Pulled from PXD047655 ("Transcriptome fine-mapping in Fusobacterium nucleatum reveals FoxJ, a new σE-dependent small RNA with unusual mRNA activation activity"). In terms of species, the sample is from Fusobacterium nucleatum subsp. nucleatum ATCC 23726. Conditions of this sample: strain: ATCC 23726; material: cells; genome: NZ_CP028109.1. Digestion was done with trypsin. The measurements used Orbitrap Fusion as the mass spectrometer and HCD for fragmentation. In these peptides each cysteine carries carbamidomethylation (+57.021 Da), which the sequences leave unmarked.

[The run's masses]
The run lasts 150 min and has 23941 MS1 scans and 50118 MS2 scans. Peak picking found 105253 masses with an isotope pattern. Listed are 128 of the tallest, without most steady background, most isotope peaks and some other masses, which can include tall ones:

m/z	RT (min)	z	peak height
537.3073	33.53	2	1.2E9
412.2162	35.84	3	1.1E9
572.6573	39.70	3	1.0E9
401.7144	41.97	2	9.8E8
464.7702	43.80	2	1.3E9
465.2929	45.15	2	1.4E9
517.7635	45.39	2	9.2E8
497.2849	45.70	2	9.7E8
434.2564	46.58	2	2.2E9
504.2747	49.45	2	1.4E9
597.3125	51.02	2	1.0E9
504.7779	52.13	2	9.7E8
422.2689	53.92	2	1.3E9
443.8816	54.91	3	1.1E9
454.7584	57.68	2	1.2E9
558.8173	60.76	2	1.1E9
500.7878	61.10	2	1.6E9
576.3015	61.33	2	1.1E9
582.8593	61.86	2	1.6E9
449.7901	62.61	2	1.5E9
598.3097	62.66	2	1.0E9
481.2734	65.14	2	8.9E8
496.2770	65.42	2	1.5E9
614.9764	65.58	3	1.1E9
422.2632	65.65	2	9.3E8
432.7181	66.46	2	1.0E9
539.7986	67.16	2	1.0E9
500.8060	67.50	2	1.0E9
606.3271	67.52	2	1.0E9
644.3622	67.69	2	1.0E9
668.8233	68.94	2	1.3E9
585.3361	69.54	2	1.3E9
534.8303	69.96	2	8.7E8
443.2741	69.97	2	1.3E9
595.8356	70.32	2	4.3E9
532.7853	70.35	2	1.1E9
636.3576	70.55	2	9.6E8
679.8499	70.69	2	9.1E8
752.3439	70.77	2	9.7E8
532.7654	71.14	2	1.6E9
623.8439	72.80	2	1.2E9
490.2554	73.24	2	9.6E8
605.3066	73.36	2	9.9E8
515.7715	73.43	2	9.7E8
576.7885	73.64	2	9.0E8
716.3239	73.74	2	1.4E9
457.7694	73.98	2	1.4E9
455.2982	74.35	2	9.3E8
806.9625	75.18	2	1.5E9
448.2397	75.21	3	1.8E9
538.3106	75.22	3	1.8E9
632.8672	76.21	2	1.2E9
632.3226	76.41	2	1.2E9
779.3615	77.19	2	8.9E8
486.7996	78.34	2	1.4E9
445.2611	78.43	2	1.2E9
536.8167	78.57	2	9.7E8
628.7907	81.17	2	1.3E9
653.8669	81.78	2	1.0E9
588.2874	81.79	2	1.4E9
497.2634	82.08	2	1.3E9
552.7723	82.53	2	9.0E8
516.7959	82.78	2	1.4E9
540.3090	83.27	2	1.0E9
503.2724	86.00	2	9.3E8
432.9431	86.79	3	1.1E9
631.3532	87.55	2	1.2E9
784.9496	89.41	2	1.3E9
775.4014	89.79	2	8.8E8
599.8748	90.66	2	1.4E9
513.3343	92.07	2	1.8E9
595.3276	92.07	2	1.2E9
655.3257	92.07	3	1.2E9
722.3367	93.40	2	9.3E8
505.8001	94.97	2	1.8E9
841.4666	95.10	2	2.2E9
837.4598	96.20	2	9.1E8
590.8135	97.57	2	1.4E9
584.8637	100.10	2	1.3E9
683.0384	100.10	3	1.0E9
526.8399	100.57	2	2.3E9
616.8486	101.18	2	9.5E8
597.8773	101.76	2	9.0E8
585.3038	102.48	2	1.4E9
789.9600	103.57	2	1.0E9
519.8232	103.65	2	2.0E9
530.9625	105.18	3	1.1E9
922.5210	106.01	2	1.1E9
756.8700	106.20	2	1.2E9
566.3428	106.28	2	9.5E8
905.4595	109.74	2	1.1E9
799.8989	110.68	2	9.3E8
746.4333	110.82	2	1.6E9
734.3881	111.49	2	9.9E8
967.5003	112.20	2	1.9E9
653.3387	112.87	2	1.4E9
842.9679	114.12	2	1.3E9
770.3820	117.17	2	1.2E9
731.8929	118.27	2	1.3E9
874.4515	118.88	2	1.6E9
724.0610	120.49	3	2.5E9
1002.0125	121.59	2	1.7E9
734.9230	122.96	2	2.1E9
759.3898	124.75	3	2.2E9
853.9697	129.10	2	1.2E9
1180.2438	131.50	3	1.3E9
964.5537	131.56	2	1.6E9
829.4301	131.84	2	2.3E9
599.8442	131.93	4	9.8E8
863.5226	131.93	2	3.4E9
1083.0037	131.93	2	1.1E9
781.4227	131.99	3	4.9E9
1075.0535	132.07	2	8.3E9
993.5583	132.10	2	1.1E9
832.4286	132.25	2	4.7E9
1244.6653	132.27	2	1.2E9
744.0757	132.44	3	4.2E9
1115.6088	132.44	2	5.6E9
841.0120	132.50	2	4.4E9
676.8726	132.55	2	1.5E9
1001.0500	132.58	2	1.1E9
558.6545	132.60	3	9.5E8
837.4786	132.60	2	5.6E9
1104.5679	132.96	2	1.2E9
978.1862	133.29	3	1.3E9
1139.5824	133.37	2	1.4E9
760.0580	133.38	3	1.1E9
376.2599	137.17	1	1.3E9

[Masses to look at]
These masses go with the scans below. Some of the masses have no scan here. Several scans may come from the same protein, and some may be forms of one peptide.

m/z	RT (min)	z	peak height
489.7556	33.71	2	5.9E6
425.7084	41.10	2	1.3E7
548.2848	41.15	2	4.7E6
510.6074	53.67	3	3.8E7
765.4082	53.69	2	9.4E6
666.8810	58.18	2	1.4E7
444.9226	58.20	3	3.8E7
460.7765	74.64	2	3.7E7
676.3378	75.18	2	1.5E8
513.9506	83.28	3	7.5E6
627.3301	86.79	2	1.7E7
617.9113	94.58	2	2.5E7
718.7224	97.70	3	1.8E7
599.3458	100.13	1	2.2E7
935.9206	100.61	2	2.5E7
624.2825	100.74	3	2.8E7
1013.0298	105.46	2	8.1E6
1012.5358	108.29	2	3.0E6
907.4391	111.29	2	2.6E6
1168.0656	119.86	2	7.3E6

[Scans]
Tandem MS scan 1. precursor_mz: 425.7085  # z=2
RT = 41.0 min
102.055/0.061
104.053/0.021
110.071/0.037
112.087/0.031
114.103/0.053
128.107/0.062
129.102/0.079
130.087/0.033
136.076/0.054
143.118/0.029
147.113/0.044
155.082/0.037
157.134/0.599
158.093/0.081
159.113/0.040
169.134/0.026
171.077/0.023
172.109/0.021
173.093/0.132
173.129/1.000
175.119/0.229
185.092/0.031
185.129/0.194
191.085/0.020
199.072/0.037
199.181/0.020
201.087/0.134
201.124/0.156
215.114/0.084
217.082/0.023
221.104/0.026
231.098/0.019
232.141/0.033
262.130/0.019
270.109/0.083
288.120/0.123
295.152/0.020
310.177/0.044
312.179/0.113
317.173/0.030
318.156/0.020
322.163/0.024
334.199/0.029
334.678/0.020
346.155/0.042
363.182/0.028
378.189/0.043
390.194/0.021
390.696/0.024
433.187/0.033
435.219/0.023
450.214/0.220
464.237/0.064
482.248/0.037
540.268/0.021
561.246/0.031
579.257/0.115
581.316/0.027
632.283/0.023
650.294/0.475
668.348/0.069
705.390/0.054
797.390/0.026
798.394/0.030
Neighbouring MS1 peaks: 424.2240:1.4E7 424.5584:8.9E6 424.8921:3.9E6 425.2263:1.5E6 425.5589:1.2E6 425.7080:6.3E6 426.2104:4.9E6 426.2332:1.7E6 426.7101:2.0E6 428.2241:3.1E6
Call: SIAESMGR, 99%
Protein: Lon protease (lon, Q8RHK0)
Fragment matches: 102.06 [imm. E], 104.05 [imm. M], 112.09 [imm. R-NH3], 157.13 [internal-IA-CO], 158.09 [y(1)-NH3+], 173.09 [internal-AE-CO], 173.13 [a(2)+], 175.12 [y(1)+], 185.13 [internal-IA], 199.07 [internal-ES-H2O], 201.09 [internal-AE], 201.12 [b(2)+], 215.11 [y(2)-NH3+], 217.08 [internal-ES], 232.14 [y(2)+], 270.11 [internal-AES-H2O], 288.12 [internal-AES], 346.16 [y(3)-NH3+], 363.18 [y(3)+], 433.19 [y(4)-NH3+], 450.21 [y(4)+], 561.25 [y(5)-H2O+], 579.26 [y(5)+], 632.28 [y(6)-H2O+], 650.29 [y(6)+]

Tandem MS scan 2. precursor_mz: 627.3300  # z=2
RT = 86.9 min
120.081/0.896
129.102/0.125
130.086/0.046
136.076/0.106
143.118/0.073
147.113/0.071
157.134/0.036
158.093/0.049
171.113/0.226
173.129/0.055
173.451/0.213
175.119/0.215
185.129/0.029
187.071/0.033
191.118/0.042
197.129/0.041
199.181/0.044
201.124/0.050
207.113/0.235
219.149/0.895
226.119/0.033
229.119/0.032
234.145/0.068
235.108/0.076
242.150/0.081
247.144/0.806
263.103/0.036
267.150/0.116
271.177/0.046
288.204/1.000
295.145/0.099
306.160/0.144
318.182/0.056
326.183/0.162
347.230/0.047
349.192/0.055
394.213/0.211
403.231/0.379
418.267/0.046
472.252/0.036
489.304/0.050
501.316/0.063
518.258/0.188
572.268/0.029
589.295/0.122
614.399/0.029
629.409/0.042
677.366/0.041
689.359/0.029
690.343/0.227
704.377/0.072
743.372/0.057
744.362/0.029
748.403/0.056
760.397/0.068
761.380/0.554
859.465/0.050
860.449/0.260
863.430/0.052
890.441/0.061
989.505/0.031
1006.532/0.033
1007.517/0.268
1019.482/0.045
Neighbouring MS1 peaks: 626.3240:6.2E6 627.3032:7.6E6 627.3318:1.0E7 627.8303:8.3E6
Call: VFFVATAN(+0.98)DLR, 99%
Protein: Lon protease (lon, Q8RHK0)
Fragment matches: 120.08 [imm. F], 143.12 [internal-VA-CO], 158.09 [y(1)-NH3+], 171.11 [internal-VA], 175.12 [y(1)+], 187.07 [internal-AN(+0.98)], 201.12 [internal-DL-CO], 219.15 [a(2)+], 229.12 [internal-DL], 247.14 [b(2)+], 267.15 [internal-FF-CO], 271.18 [y(2)-NH3+], 288.20 [y(2)+], 295.15 [internal-FF], 318.18 [internal-FVA], 394.21 [b(3)+], 403.23 [y(3)+], 518.26 [y(4)+], 572.27 [y(5)-NH3+], 589.30 [y(5)+], 690.34 [y(6)+], 743.37 [y(7)-H2O+], 761.38 [y(7)+], 860.45 [y(8)+], 989.51 [y(9)-H2O+], 1007.52 [y(9)+]

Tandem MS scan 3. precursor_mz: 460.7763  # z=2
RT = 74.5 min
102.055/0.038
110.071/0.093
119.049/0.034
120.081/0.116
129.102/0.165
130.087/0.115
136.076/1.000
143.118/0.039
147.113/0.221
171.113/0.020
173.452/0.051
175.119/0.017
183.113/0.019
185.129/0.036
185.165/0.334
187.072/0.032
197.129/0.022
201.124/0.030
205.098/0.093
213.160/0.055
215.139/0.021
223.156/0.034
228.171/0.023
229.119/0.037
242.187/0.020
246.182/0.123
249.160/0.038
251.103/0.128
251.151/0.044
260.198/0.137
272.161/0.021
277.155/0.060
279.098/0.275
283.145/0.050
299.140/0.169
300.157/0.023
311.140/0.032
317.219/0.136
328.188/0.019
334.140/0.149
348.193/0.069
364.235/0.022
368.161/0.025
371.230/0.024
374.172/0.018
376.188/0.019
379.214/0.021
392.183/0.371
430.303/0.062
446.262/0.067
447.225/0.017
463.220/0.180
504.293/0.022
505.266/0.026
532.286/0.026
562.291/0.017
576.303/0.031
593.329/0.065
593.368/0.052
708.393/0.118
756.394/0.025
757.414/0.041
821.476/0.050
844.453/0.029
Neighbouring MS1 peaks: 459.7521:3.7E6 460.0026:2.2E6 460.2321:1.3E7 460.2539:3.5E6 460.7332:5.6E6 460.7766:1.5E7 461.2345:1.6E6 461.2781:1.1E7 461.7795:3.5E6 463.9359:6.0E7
Call: VLDYLAVK, 99%
Protein: Lon protease (lon, Q8RHK0)
Fragment matches: 129.10 [y(1)-H2O+], 130.09 [y(1)-NH3+], 136.08 [imm. Y], 143.12 [internal-AV-CO], 147.11 [y(1)+], 171.11 [internal-AV], 185.13 [internal-LA], 185.17 [a(2)+], 201.12 [internal-LD-CO], 213.16 [b(2)+], 228.17 [y(2)-H2O+], 229.12 [internal-LD], 246.18 [y(2)+], 249.16 [internal-YL-CO], 251.10 [internal-DY-CO], 277.16 [internal-YL], 279.10 [internal-DY], 317.22 [y(3)+], 328.19 [b(3)+], 348.19 [internal-YLA], 392.18 [internal-LDY], 430.30 [y(4)+], 463.22 [internal-DYLA], 505.27 [internal-LDYL], 593.37 [y(5)+], 708.39 [y(6)+], 821.48 [y(7)+]

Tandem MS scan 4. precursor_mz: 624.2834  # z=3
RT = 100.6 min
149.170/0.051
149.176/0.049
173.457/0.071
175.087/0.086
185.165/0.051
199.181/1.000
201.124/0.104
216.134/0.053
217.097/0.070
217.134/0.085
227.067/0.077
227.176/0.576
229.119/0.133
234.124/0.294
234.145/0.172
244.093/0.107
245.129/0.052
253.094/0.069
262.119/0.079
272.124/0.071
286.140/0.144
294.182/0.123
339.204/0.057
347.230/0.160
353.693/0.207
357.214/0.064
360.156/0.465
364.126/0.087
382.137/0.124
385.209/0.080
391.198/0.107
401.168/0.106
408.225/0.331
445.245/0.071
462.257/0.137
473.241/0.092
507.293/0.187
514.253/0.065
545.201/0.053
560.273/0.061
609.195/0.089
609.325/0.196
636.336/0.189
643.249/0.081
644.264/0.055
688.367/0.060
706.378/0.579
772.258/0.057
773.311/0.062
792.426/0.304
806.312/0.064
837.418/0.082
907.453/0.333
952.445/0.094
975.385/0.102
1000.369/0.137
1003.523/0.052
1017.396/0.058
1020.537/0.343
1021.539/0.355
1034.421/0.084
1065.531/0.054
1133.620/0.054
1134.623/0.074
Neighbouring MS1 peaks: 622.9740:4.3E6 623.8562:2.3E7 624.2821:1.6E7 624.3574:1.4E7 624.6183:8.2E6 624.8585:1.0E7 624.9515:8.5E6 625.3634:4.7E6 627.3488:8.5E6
Call: NFEDHYIDMPFDLSK, 99%
Protein: Lon protease (lon, Q8RHK0)
Fragment matches: 216.13 [y(2)-H2O+], 234.12 [a(2)+], 234.15 [y(2)+], 262.12 [b(2)+], 347.23 [y(3)+], 353.69 [y(6)++], 360.16 [internal-PFD], 364.13 [internal-EDH-H2O], 382.14 [internal-EDH], 462.26 [y(4)+], 473.24 [internal-PFDL], 545.20 [internal-EDHY], 560.27 [internal-PFDLS], 609.33 [y(5)+], 643.25 [b(5)+], 688.37 [y(6)-H2O+], 706.38 [y(6)+], 806.31 [b(6)+], 837.42 [y(7)+], 952.45 [y(8)+], 1017.40 [b(8)-NH3+], 1034.42 [b(8)+], 1065.53 [y(9)+]
Probably mixed in: ILLDGVEVNFK/2 at m/z 623.86, with 227.18 [b(2)+], 294.18 [y(2)+], 408.23 [y(3)+], 507.29 [y(4)+], 636.34 [y(5)+], 792.43 [y(7)+], 907.45 [y(8)+], 1020.54 [y(9)+], 1133.62 [y(10)+]

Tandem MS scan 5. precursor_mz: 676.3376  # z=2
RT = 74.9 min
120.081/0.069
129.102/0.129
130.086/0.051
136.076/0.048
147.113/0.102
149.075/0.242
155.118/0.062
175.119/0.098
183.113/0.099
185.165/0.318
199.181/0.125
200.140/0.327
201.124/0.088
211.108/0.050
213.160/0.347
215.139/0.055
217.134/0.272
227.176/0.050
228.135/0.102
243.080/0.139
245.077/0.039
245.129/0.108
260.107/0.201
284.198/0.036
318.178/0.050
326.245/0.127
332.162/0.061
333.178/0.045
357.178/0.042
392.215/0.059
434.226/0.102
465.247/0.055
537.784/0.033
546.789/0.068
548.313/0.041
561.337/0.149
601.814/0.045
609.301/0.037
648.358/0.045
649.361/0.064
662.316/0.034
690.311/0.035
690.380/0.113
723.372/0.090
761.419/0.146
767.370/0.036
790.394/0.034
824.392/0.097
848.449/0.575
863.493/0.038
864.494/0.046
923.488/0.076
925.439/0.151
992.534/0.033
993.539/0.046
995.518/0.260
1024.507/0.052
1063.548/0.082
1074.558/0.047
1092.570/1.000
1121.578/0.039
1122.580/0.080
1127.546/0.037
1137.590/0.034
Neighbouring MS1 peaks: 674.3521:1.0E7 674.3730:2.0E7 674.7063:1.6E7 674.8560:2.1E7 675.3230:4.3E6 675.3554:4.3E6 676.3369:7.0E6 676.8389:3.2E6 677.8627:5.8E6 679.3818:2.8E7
Call: MQPFSAESSVIR, 99%
Protein: Lon protease (lon, Q8RHK0)
Fragment matches: 120.08 [imm. F], 175.12 [y(1)+], 243.08 [b(2)-NH3+], 260.11 [b(2)+], 332.16 [internal-PFS], 537.78 [y(10)-H2O++], 546.79 [y(10)++], 561.34 [y(5)+], 601.81 [y(11)-H2O++], 690.38 [y(6)+], 761.42 [y(7)+], 848.45 [y(8)+], 995.52 [y(9)+], 1074.56 [y(10)-H2O+], 1092.57 [y(10)+]

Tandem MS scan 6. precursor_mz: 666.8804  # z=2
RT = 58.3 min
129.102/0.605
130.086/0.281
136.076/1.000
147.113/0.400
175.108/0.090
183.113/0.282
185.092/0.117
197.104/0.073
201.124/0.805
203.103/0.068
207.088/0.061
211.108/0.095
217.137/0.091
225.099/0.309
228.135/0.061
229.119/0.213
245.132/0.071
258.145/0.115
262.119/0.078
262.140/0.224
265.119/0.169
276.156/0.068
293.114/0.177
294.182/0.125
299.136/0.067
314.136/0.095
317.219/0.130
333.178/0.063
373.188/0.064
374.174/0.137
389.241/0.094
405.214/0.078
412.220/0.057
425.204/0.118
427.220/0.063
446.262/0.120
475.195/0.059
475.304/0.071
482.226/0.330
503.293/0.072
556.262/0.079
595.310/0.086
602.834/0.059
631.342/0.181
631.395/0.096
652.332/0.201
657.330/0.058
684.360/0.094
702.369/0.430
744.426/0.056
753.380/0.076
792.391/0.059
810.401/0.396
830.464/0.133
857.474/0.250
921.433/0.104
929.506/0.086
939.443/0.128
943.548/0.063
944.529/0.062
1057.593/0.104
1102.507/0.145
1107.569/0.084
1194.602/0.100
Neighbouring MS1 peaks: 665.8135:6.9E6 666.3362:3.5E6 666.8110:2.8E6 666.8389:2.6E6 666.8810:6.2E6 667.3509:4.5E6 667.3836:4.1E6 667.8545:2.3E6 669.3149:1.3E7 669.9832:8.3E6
Call: KFNLKPTDLEK, 99%
Protein: Lon protease (lon, Q8RHK0)
Fragment matches: 129.10 [y(1)-H2O+], 130.09 [y(1)-NH3+], 147.11 [y(1)+], 258.15 [y(2)-H2O+], 276.16 [y(2)+], 314.14 [internal-PTD], 373.19 [b(3)-NH3+], 389.24 [y(3)+], 427.22 [internal-PTDL], 556.26 [internal-PTDLE], 602.83 [y(10)++], 631.40 [b(5)+], 684.36 [y(6)-H2O+], 702.37 [y(6)+], 830.46 [y(7)+], 943.55 [y(8)+], 944.53 [b(8)+]

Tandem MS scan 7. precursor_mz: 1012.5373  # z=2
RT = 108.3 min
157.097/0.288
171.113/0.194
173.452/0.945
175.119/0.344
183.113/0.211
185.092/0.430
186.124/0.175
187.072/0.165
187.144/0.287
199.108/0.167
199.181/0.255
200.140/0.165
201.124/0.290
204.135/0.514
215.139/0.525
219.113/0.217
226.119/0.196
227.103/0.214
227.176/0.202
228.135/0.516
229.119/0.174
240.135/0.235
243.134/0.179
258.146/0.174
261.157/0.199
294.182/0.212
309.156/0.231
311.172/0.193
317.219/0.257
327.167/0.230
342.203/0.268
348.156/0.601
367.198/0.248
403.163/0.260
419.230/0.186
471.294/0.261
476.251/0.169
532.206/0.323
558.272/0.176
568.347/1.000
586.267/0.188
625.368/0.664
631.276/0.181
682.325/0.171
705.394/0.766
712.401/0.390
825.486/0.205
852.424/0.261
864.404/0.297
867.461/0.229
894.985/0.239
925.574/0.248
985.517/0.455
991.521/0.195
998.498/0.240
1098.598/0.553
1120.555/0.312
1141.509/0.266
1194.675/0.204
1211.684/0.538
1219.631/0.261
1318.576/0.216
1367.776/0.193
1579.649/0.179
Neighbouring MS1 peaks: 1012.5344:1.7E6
Call: LNPSMNGVILCLSGPPGIGK, 99%
Protein: Lon protease (lon, Q8RHK0)
Fragment matches: 186.12 [y(2)-H2O+], 200.14 [a(2)+], 204.14 [y(2)+], 228.14 [b(2)+], 240.14 [internal-LSG-H2O], 258.15 [internal-LSG], 309.16 [internal-GPPG], 317.22 [y(3)+], 471.29 [y(5)+], 568.35 [y(6)+], 586.27 [internal-PSMNGV], 625.37 [y(7)+], 712.40 [y(8)+], 825.49 [y(9)+], 985.52 [y(10)+], 1098.60 [y(11)+], 1211.68 [y(12)+], 1367.78 [y(14)+]

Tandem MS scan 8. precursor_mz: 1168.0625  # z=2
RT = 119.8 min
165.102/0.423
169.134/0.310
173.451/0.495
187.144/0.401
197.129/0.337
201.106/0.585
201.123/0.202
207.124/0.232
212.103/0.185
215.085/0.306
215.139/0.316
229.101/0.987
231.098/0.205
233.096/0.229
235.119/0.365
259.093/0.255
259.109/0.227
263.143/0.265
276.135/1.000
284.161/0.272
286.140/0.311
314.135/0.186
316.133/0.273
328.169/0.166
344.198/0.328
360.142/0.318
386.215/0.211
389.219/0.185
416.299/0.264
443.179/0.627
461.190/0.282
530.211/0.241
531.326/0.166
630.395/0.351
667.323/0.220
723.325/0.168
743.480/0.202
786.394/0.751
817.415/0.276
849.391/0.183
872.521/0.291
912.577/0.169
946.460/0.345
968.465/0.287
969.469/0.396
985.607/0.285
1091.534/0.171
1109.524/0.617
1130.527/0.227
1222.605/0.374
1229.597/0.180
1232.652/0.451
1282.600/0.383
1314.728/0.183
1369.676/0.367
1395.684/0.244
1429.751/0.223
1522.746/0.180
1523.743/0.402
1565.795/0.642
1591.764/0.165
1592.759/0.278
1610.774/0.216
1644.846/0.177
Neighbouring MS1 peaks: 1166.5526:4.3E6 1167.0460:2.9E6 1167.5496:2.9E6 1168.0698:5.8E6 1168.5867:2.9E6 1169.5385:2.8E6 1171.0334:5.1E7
Call: EELGDFSQDDDVIEIVDRLK, 90%
Protein: Lon protease (lon, Q8RHK0)
Fragment matches: 231.10 [a(2)+], 259.09 [b(2)+], 416.30 [y(3)+], 531.33 [y(4)+], 630.40 [y(5)+], 743.48 [y(6)+], 872.52 [y(7)+], 985.61 [y(8)+], 1314.73 [y(11)+], 1429.75 [y(12)+], 1644.85 [y(14)+]

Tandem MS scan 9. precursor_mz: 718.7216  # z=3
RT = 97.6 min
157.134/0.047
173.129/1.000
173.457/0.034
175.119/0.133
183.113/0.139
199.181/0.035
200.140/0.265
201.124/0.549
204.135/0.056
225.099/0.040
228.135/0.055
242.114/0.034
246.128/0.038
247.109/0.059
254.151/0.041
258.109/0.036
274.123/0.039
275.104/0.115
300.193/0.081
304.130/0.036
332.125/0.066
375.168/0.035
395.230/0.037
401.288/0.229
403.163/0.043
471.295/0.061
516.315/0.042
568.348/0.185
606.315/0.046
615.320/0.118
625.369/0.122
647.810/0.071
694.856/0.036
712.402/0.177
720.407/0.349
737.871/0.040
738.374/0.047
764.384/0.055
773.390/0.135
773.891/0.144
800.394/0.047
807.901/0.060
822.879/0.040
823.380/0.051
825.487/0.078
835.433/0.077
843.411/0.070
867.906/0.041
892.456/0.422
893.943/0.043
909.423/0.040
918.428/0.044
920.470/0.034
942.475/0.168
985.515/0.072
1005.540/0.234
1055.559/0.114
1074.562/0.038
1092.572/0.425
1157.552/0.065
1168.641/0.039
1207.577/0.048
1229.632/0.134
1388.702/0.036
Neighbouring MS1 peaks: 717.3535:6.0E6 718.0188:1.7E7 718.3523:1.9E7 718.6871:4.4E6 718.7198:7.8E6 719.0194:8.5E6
Call: KLNPSMN(+0.98)GVILCLSGPPGIGK via the M+1 peak, 70%; else KLN(+0.98)PSMNGVILCLSGPPGIGK via the M+1 peak, 10%; else other, 20%
Protein: Lon protease (lon, Q8RHK0)
Fragment matches, assuming the first: 204.14 [y(2)+], 300.19 [y(3)-NH3+], 471.30 [y(5)+], 568.35 [y(6)+], 625.37 [y(7)+], 712.40 [y(8)+], 825.49 [y(9)+], 843.41 [b(8)+], 942.48 [b(9)+], 985.52 [y(10)+], 1055.56 [b(10)+], 1168.64 [b(11)+]

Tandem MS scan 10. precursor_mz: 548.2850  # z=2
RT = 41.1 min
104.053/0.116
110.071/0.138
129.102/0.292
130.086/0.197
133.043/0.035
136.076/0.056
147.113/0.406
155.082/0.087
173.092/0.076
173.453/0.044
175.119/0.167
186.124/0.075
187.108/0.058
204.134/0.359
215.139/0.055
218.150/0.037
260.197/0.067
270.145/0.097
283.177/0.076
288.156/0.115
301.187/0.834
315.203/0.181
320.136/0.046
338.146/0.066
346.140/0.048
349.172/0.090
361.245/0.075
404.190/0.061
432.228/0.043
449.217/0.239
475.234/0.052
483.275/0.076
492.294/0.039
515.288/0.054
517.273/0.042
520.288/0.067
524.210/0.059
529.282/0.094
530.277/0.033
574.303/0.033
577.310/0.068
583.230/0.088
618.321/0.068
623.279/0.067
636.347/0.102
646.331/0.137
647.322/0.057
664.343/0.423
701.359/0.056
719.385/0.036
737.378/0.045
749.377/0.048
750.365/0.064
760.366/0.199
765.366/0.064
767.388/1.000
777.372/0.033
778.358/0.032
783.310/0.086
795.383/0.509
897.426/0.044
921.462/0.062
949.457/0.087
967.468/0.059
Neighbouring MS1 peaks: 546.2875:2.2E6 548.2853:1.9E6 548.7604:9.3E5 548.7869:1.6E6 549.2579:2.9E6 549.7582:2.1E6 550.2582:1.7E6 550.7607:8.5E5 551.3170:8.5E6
Call: RTYVGSMPGK, 99%
Protein: Lon protease (lon, Q8RHK0)
Fragment matches: 104.05 [imm. M], 129.10 [y(1)-H2O+], 130.09 [y(1)-NH3+], 136.08 [imm. Y], 147.11 [y(1)+], 155.08 [internal-PG], 186.12 [y(2)-H2O+], 187.11 [y(2)-NH3+], 204.13 [y(2)+], 283.18 [y(3)-H2O+], 301.19 [y(3)+], 404.19 [b(3)-NH3+], 432.23 [y(4)+], 475.23 [b(9)++], 492.29 [a(4)+], 520.29 [b(4)+], 577.31 [b(5)+], 636.35 [a(6)+], 646.33 [b(6)-H2O+], 647.32 [b(6)-NH3+], 664.34 [b(6)+], 767.39 [a(7)+], 777.37 [b(7)-H2O+], 778.36 [b(7)-NH3+], 795.38 [b(7)+], 921.46 [a(9)+], 949.46 [b(9)+]

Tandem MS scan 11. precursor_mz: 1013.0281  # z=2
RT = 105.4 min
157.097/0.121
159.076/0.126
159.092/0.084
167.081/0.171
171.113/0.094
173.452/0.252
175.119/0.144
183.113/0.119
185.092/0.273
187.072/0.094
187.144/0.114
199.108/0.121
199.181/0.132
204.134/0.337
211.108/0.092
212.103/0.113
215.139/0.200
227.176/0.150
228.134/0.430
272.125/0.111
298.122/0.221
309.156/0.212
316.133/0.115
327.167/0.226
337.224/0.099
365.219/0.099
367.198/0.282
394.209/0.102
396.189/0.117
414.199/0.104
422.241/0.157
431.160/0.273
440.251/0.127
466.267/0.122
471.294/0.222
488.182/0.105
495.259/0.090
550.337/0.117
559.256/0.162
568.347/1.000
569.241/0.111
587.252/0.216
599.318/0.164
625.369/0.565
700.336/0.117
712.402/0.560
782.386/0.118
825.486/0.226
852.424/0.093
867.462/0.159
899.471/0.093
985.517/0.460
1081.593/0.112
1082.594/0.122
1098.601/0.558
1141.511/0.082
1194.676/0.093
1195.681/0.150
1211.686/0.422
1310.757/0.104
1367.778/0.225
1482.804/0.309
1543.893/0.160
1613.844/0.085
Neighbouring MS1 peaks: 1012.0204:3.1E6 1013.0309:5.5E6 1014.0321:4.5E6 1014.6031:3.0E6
Relative to scan 7, this peptide measures about 0.98 Da heavier. The peaks in common include scan 7's y(6)+, y(7)+, y(8)+, y(9)+, y(10)+, y(11)+, y(12)+ and y(14)+.
Call: LNPSMN(+0.98)GVILCLSGPPGIGK, 99%
Protein: Lon protease (lon, Q8RHK0)
Fragment matches: 157.10 [internal-GV], 167.08 [internal-PS-H2O], 171.11 [internal-GI], 185.09 [internal-PS], 199.18 [internal-IL-CO], 204.13 [y(2)+], 211.11 [b(2)-NH3+], 212.10 [internal-NP], 227.18 [internal-IL], 228.13 [b(2)+], 272.13 [internal-N(+0.98)GV], 298.12 [internal-PSM-H2O], 309.16 [internal-GPPG], 316.13 [internal-PSM], 365.22 [internal-PPGI], 394.21 [b(4)-H2O+], 422.24 [internal-PPGIG], 431.16 [internal-PSMN(+0.98)], 471.29 [y(5)+], 488.18 [internal-PSMN(+0.98)G], 568.35 [y(6)+], 587.25 [internal-PSMN(+0.98)GV], 625.37 [y(7)+], 712.40 [y(8)+], 825.49 [y(9)+], 899.47 [y(18)++], 985.52 [y(10)+], 1098.60 [y(11)+], 1211.69 [y(12)+], 1310.76 [y(13)+], 1367.78 [y(14)+], 1482.80 [y(15)+], 1613.84 [y(16)+]

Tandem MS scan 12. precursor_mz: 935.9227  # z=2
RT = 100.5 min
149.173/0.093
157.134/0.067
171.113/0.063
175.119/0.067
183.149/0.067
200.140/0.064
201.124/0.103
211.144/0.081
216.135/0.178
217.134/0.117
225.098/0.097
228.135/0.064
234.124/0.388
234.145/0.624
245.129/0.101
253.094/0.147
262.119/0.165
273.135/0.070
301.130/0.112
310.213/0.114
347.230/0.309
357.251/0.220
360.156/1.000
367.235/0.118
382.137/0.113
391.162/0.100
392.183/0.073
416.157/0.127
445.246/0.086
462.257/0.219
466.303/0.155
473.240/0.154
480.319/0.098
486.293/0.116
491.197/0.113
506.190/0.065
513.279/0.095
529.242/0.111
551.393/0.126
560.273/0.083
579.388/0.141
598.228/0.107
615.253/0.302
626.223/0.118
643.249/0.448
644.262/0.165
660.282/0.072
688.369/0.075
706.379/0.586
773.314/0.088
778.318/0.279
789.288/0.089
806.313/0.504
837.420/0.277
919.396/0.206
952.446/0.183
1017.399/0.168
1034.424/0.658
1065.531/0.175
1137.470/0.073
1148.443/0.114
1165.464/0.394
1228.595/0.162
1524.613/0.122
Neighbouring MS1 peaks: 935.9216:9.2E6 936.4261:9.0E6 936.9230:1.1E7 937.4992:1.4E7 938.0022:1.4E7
Same neutral mass as scan 4, at another charge and at about the same time. The peaks in common include that scan's b(8)+, y(2)+, y(3)+, y(4)+, y(6)+, y(7)+, y(8)+ and y(9)+.
Call: NFEDHYIDMPFDLSK, 99%
Protein: Lon protease (lon, Q8RHK0)
Fragment matches: 201.12 [internal-LS], 216.14 [y(2)-H2O+], 217.13 [internal-PF-CO], 225.10 [internal-DH-CO], 234.12 [a(2)+], 234.15 [y(2)+], 245.13 [internal-PF], 253.09 [internal-DH], 262.12 [b(2)+], 273.14 [internal-HY-CO], 301.13 [internal-HY], 347.23 [y(3)+], 360.16 [internal-PFD], 382.14 [internal-EDH], 391.16 [b(3)+], 392.18 [internal-YID], 416.16 [internal-DHY], 462.26 [y(4)+], 473.24 [internal-PFDL], 491.20 [internal-DMPF], 506.19 [b(4)+], 529.24 [internal-DHYI], 560.27 [internal-PFDLS], 615.25 [a(5)+], 626.22 [b(5)-NH3+], 643.25 [b(5)+], 688.37 [y(6)-H2O+], 706.38 [y(6)+], 778.32 [a(6)+], 789.29 [b(6)-NH3+], 806.31 [b(6)+], 837.42 [y(7)+], 919.40 [b(7)+], 952.45 [y(8)+], 1017.40 [b(8)-NH3+], 1034.42 [b(8)+], 1065.53 [y(9)+], 1137.47 [a(9)+], 1148.44 [b(9)-NH3+], 1165.46 [b(9)+], 1228.60 [y(10)+], 1524.61 [b(12)+]

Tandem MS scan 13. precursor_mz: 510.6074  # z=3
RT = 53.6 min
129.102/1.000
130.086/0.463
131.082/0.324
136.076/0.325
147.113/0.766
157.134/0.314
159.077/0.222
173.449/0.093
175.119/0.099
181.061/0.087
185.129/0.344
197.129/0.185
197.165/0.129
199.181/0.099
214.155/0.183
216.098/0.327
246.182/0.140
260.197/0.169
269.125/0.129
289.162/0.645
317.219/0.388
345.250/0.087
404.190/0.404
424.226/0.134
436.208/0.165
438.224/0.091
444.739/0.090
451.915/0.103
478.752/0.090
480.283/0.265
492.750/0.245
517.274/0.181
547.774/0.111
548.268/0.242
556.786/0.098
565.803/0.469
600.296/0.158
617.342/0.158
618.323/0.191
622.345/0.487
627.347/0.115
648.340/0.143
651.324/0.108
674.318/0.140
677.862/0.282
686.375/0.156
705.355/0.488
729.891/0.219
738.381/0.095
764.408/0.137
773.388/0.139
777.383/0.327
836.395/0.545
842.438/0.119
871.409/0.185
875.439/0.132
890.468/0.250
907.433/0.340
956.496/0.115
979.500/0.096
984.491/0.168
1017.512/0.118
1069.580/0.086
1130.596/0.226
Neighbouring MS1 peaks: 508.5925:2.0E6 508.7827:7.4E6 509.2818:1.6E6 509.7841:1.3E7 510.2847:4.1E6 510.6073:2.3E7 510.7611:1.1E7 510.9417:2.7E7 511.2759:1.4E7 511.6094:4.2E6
Call: ASQILERDHYGLK, 99%
Protein: Lon protease (lon, Q8RHK0)
Fragment matches: 129.10 [y(1)-H2O+], 130.09 [y(1)-NH3+], 131.08 [a(2)+], 136.08 [imm. Y], 147.11 [y(1)+], 159.08 [b(2)+], 260.20 [y(2)+], 269.13 [b(3)-H2O+], 317.22 [y(3)+], 444.74 [y(7)++], 480.28 [y(4)+], 565.80 [y(9)++], 617.34 [y(5)+], 622.35 [y(10)++], 677.86 [y(11)-NH3++], 686.38 [y(11)++], 729.89 [y(12)++], 1017.51 [y(8)+], 1130.60 [y(9)+]
Probably mixed in: IAMSTLDGGR/2 at m/z 510.76, with 175.12 [y(1)+], 185.13 [b(2)+], 289.16 [y(3)+], 404.19 [y(4)+], 517.27 [y(5)+], 618.32 [y(6)+], 705.36 [y(7)+], 836.40 [y(8)+], 907.43 [y(9)+]

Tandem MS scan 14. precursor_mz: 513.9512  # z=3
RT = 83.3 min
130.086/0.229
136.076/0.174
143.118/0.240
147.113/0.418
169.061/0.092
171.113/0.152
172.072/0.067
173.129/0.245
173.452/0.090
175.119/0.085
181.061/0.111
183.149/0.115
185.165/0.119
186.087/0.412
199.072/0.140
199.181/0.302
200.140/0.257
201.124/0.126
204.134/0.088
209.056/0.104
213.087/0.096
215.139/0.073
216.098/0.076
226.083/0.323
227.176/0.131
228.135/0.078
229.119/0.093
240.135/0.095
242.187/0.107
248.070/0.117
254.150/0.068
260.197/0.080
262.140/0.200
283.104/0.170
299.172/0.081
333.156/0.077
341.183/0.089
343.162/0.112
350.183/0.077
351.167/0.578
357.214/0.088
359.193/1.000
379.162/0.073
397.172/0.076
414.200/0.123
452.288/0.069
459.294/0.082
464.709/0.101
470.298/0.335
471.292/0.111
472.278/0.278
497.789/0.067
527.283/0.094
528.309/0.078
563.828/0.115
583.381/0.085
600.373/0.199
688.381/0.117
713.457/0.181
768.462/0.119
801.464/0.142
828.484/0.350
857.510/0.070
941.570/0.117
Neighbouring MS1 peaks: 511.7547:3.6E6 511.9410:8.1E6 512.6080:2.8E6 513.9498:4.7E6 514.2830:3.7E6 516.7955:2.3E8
Call: ENGLANIDIKIPDK, 99%
Protein: Lon protease (lon, Q8RHK0)
Fragment matches: 130.09 [y(1)-NH3+], 147.11 [y(1)+], 216.10 [a(2)+], 226.08 [b(2)-H2O+], 262.14 [y(2)+], 283.10 [b(3)-H2O+], 299.17 [internal-LAN], 341.18 [y(3)-H2O+], 343.16 [internal-NID], 357.21 [internal-DIK], 359.19 [y(3)+], 397.17 [b(4)-NH3+], 414.20 [b(4)+], 470.30 [internal-IDIK], 471.29 [y(8)++], 472.28 [y(4)+], 528.31 [y(9)++], 563.83 [y(10)++], 600.37 [y(5)+], 713.46 [y(6)+], 828.48 [y(7)+], 941.57 [y(8)+]

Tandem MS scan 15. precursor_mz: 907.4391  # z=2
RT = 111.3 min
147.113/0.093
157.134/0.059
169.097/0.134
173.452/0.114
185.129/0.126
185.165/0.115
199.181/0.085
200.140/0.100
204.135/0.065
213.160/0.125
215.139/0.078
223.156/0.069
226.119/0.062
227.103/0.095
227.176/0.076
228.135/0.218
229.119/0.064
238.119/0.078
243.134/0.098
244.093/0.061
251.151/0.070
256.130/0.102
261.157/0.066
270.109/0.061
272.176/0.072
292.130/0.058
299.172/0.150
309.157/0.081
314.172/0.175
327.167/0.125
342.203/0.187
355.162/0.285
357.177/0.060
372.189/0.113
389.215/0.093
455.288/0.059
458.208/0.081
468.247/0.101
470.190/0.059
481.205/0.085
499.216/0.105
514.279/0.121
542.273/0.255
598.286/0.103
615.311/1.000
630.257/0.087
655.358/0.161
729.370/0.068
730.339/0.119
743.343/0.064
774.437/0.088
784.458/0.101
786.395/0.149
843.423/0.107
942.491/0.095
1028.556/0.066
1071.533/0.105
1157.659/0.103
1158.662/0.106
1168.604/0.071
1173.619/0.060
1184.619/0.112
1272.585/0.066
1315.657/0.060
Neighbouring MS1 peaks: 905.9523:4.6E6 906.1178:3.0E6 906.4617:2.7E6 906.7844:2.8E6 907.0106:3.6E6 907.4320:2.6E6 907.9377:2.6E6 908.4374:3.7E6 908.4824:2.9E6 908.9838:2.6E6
Call: GDPASAMLEVLDPEQNK, 99%
Protein: Lon protease (lon, Q8RHK0)
Fragment matches: 147.11 [y(1)+], 238.12 [internal-PAS-H2O], 256.13 [internal-PAS], 261.16 [y(2)+], 270.11 [b(3)+], 327.17 [internal-PASA], 342.20 [internal-LEV], 355.16 [internal-PEQ], 372.19 [y(3)-NH3+], 389.22 [y(3)+], 455.29 [internal-LEVL], 458.21 [internal-PASAM], 470.19 [internal-DPEQ], 481.21 [b(6)-H2O+], 499.22 [b(6)+], 598.29 [y(5)-NH3+], 615.31 [y(5)+], 630.26 [b(7)+], 730.34 [y(6)+], 743.34 [b(8)+], 843.42 [y(7)+], 942.49 [y(8)+], 1071.53 [y(9)+], 1184.62 [y(10)+], 1315.66 [y(11)+]
Probably mixed in: SGFIHIPYLPEQIIGK/2 at m/z 906.51, with 204.14 [y(2)+], 292.13 [b(3)+], 542.27 [b(5)+], 655.36 [b(6)+], 784.46 [y(7)+], 1028.56 [b(9)+], 1157.66 [y(10)+]

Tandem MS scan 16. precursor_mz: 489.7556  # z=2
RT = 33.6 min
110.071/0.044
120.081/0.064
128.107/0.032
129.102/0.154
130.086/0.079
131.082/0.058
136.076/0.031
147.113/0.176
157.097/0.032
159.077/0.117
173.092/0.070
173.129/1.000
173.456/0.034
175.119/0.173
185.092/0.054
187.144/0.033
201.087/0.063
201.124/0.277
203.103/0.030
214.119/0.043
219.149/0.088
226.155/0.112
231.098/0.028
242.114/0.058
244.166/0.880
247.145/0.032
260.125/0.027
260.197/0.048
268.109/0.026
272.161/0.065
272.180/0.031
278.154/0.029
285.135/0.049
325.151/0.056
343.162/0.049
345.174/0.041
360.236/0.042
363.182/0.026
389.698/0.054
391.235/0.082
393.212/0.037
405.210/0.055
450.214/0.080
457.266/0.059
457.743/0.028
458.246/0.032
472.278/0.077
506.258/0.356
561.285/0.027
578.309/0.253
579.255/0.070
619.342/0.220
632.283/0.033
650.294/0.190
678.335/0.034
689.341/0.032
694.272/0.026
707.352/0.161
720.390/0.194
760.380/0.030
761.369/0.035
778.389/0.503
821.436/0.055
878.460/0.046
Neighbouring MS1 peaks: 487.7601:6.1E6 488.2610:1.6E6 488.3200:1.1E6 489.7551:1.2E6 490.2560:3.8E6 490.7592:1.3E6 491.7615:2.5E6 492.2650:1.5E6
Against scan 1, the neutral mass is about 128.09 Da heavier. Shared peaks include scan 1's b(2)+. Shifted by that mass: scan 1's y(2)+ to 360.24 (y(3)+ here), y(4)+ to 578.31 (y(5)+ here), y(5)+ to 707.35 (y(6)+ here), y(6)+ to 778.39 (y(7)+ here).
Call: SIAESMGRK, 99%
Protein: Lon protease (lon, Q8RHK0)
Fragment matches: 129.10 [y(1)-H2O+], 130.09 [y(1)-NH3+], 147.11 [y(1)+], 173.09 [internal-AE-CO], 173.13 [a(2)+], 201.09 [internal-AE], 201.12 [b(2)+], 244.17 [a(3)+], 272.16 [b(3)+], 345.17 [y(6)-H2O++], 360.24 [y(3)+], 389.70 [y(7)++], 561.29 [y(5)-NH3+], 578.31 [y(5)+], 689.34 [y(6)-H2O+], 707.35 [y(6)+], 760.38 [y(7)-H2O+], 761.37 [y(7)-NH3+], 778.39 [y(7)+]
Probably mixed in: TGTTITTER/2 at m/z 490.26, with 159.08 [b(2)+], 175.12 [y(1)+], 260.13 [b(3)+], 405.21 [y(3)+], 506.26 [y(4)+], 619.34 [y(5)+], 720.39 [y(6)+], 821.44 [y(7)+], 878.46 [y(8)+]

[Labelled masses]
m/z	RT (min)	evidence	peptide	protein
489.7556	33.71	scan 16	SIAESMGRK	lon
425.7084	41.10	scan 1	SIAESMGR	lon
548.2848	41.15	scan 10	RTYVGSMPGK	lon
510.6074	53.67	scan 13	ASQILERDHYGLK	lon
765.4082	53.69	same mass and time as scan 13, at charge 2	ASQILERDHYGLK	lon
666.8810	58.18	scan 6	KFNLKPTDLEK	lon
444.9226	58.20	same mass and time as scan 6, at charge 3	KFNLKPTDLEK	lon
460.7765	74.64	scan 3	VLDYLAVK	lon
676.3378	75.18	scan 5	MQPFSAESSVIR	lon
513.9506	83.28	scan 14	ENGLANIDIKIPDK	lon
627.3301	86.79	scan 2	VFFVATAN(+0.98)DLR	lon
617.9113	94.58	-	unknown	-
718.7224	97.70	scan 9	KLNPSMN(+0.98)GVILCLSGPPGIGK via the M+1 peak (uncertain)	lon
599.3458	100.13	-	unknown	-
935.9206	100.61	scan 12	NFEDHYIDMPFDLSK	lon
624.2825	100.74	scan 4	NFEDHYIDMPFDLSK	lon
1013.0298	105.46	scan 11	LNPSMN(+0.98)GVILCLSGPPGIGK	lon
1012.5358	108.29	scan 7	LNPSMNGVILCLSGPPGIGK	lon
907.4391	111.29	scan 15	GDPASAMLEVLDPEQNK	lon
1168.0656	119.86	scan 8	EELGDFSQDDDVIEIVDRLK	lon

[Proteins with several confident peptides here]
- Scans 1, 2, 3, 4, 5, 6, 7, 8, 9, 10, 11, 12, 13, 14, 15 and 16: 14 peptides of Lon protease (lon, Q8RHK0). These scans cover residues 233-252, 274-285, 309-321, 327-355, 361-369, 389-398, 427-469, 507-520 and 560-570 of its 768 residues.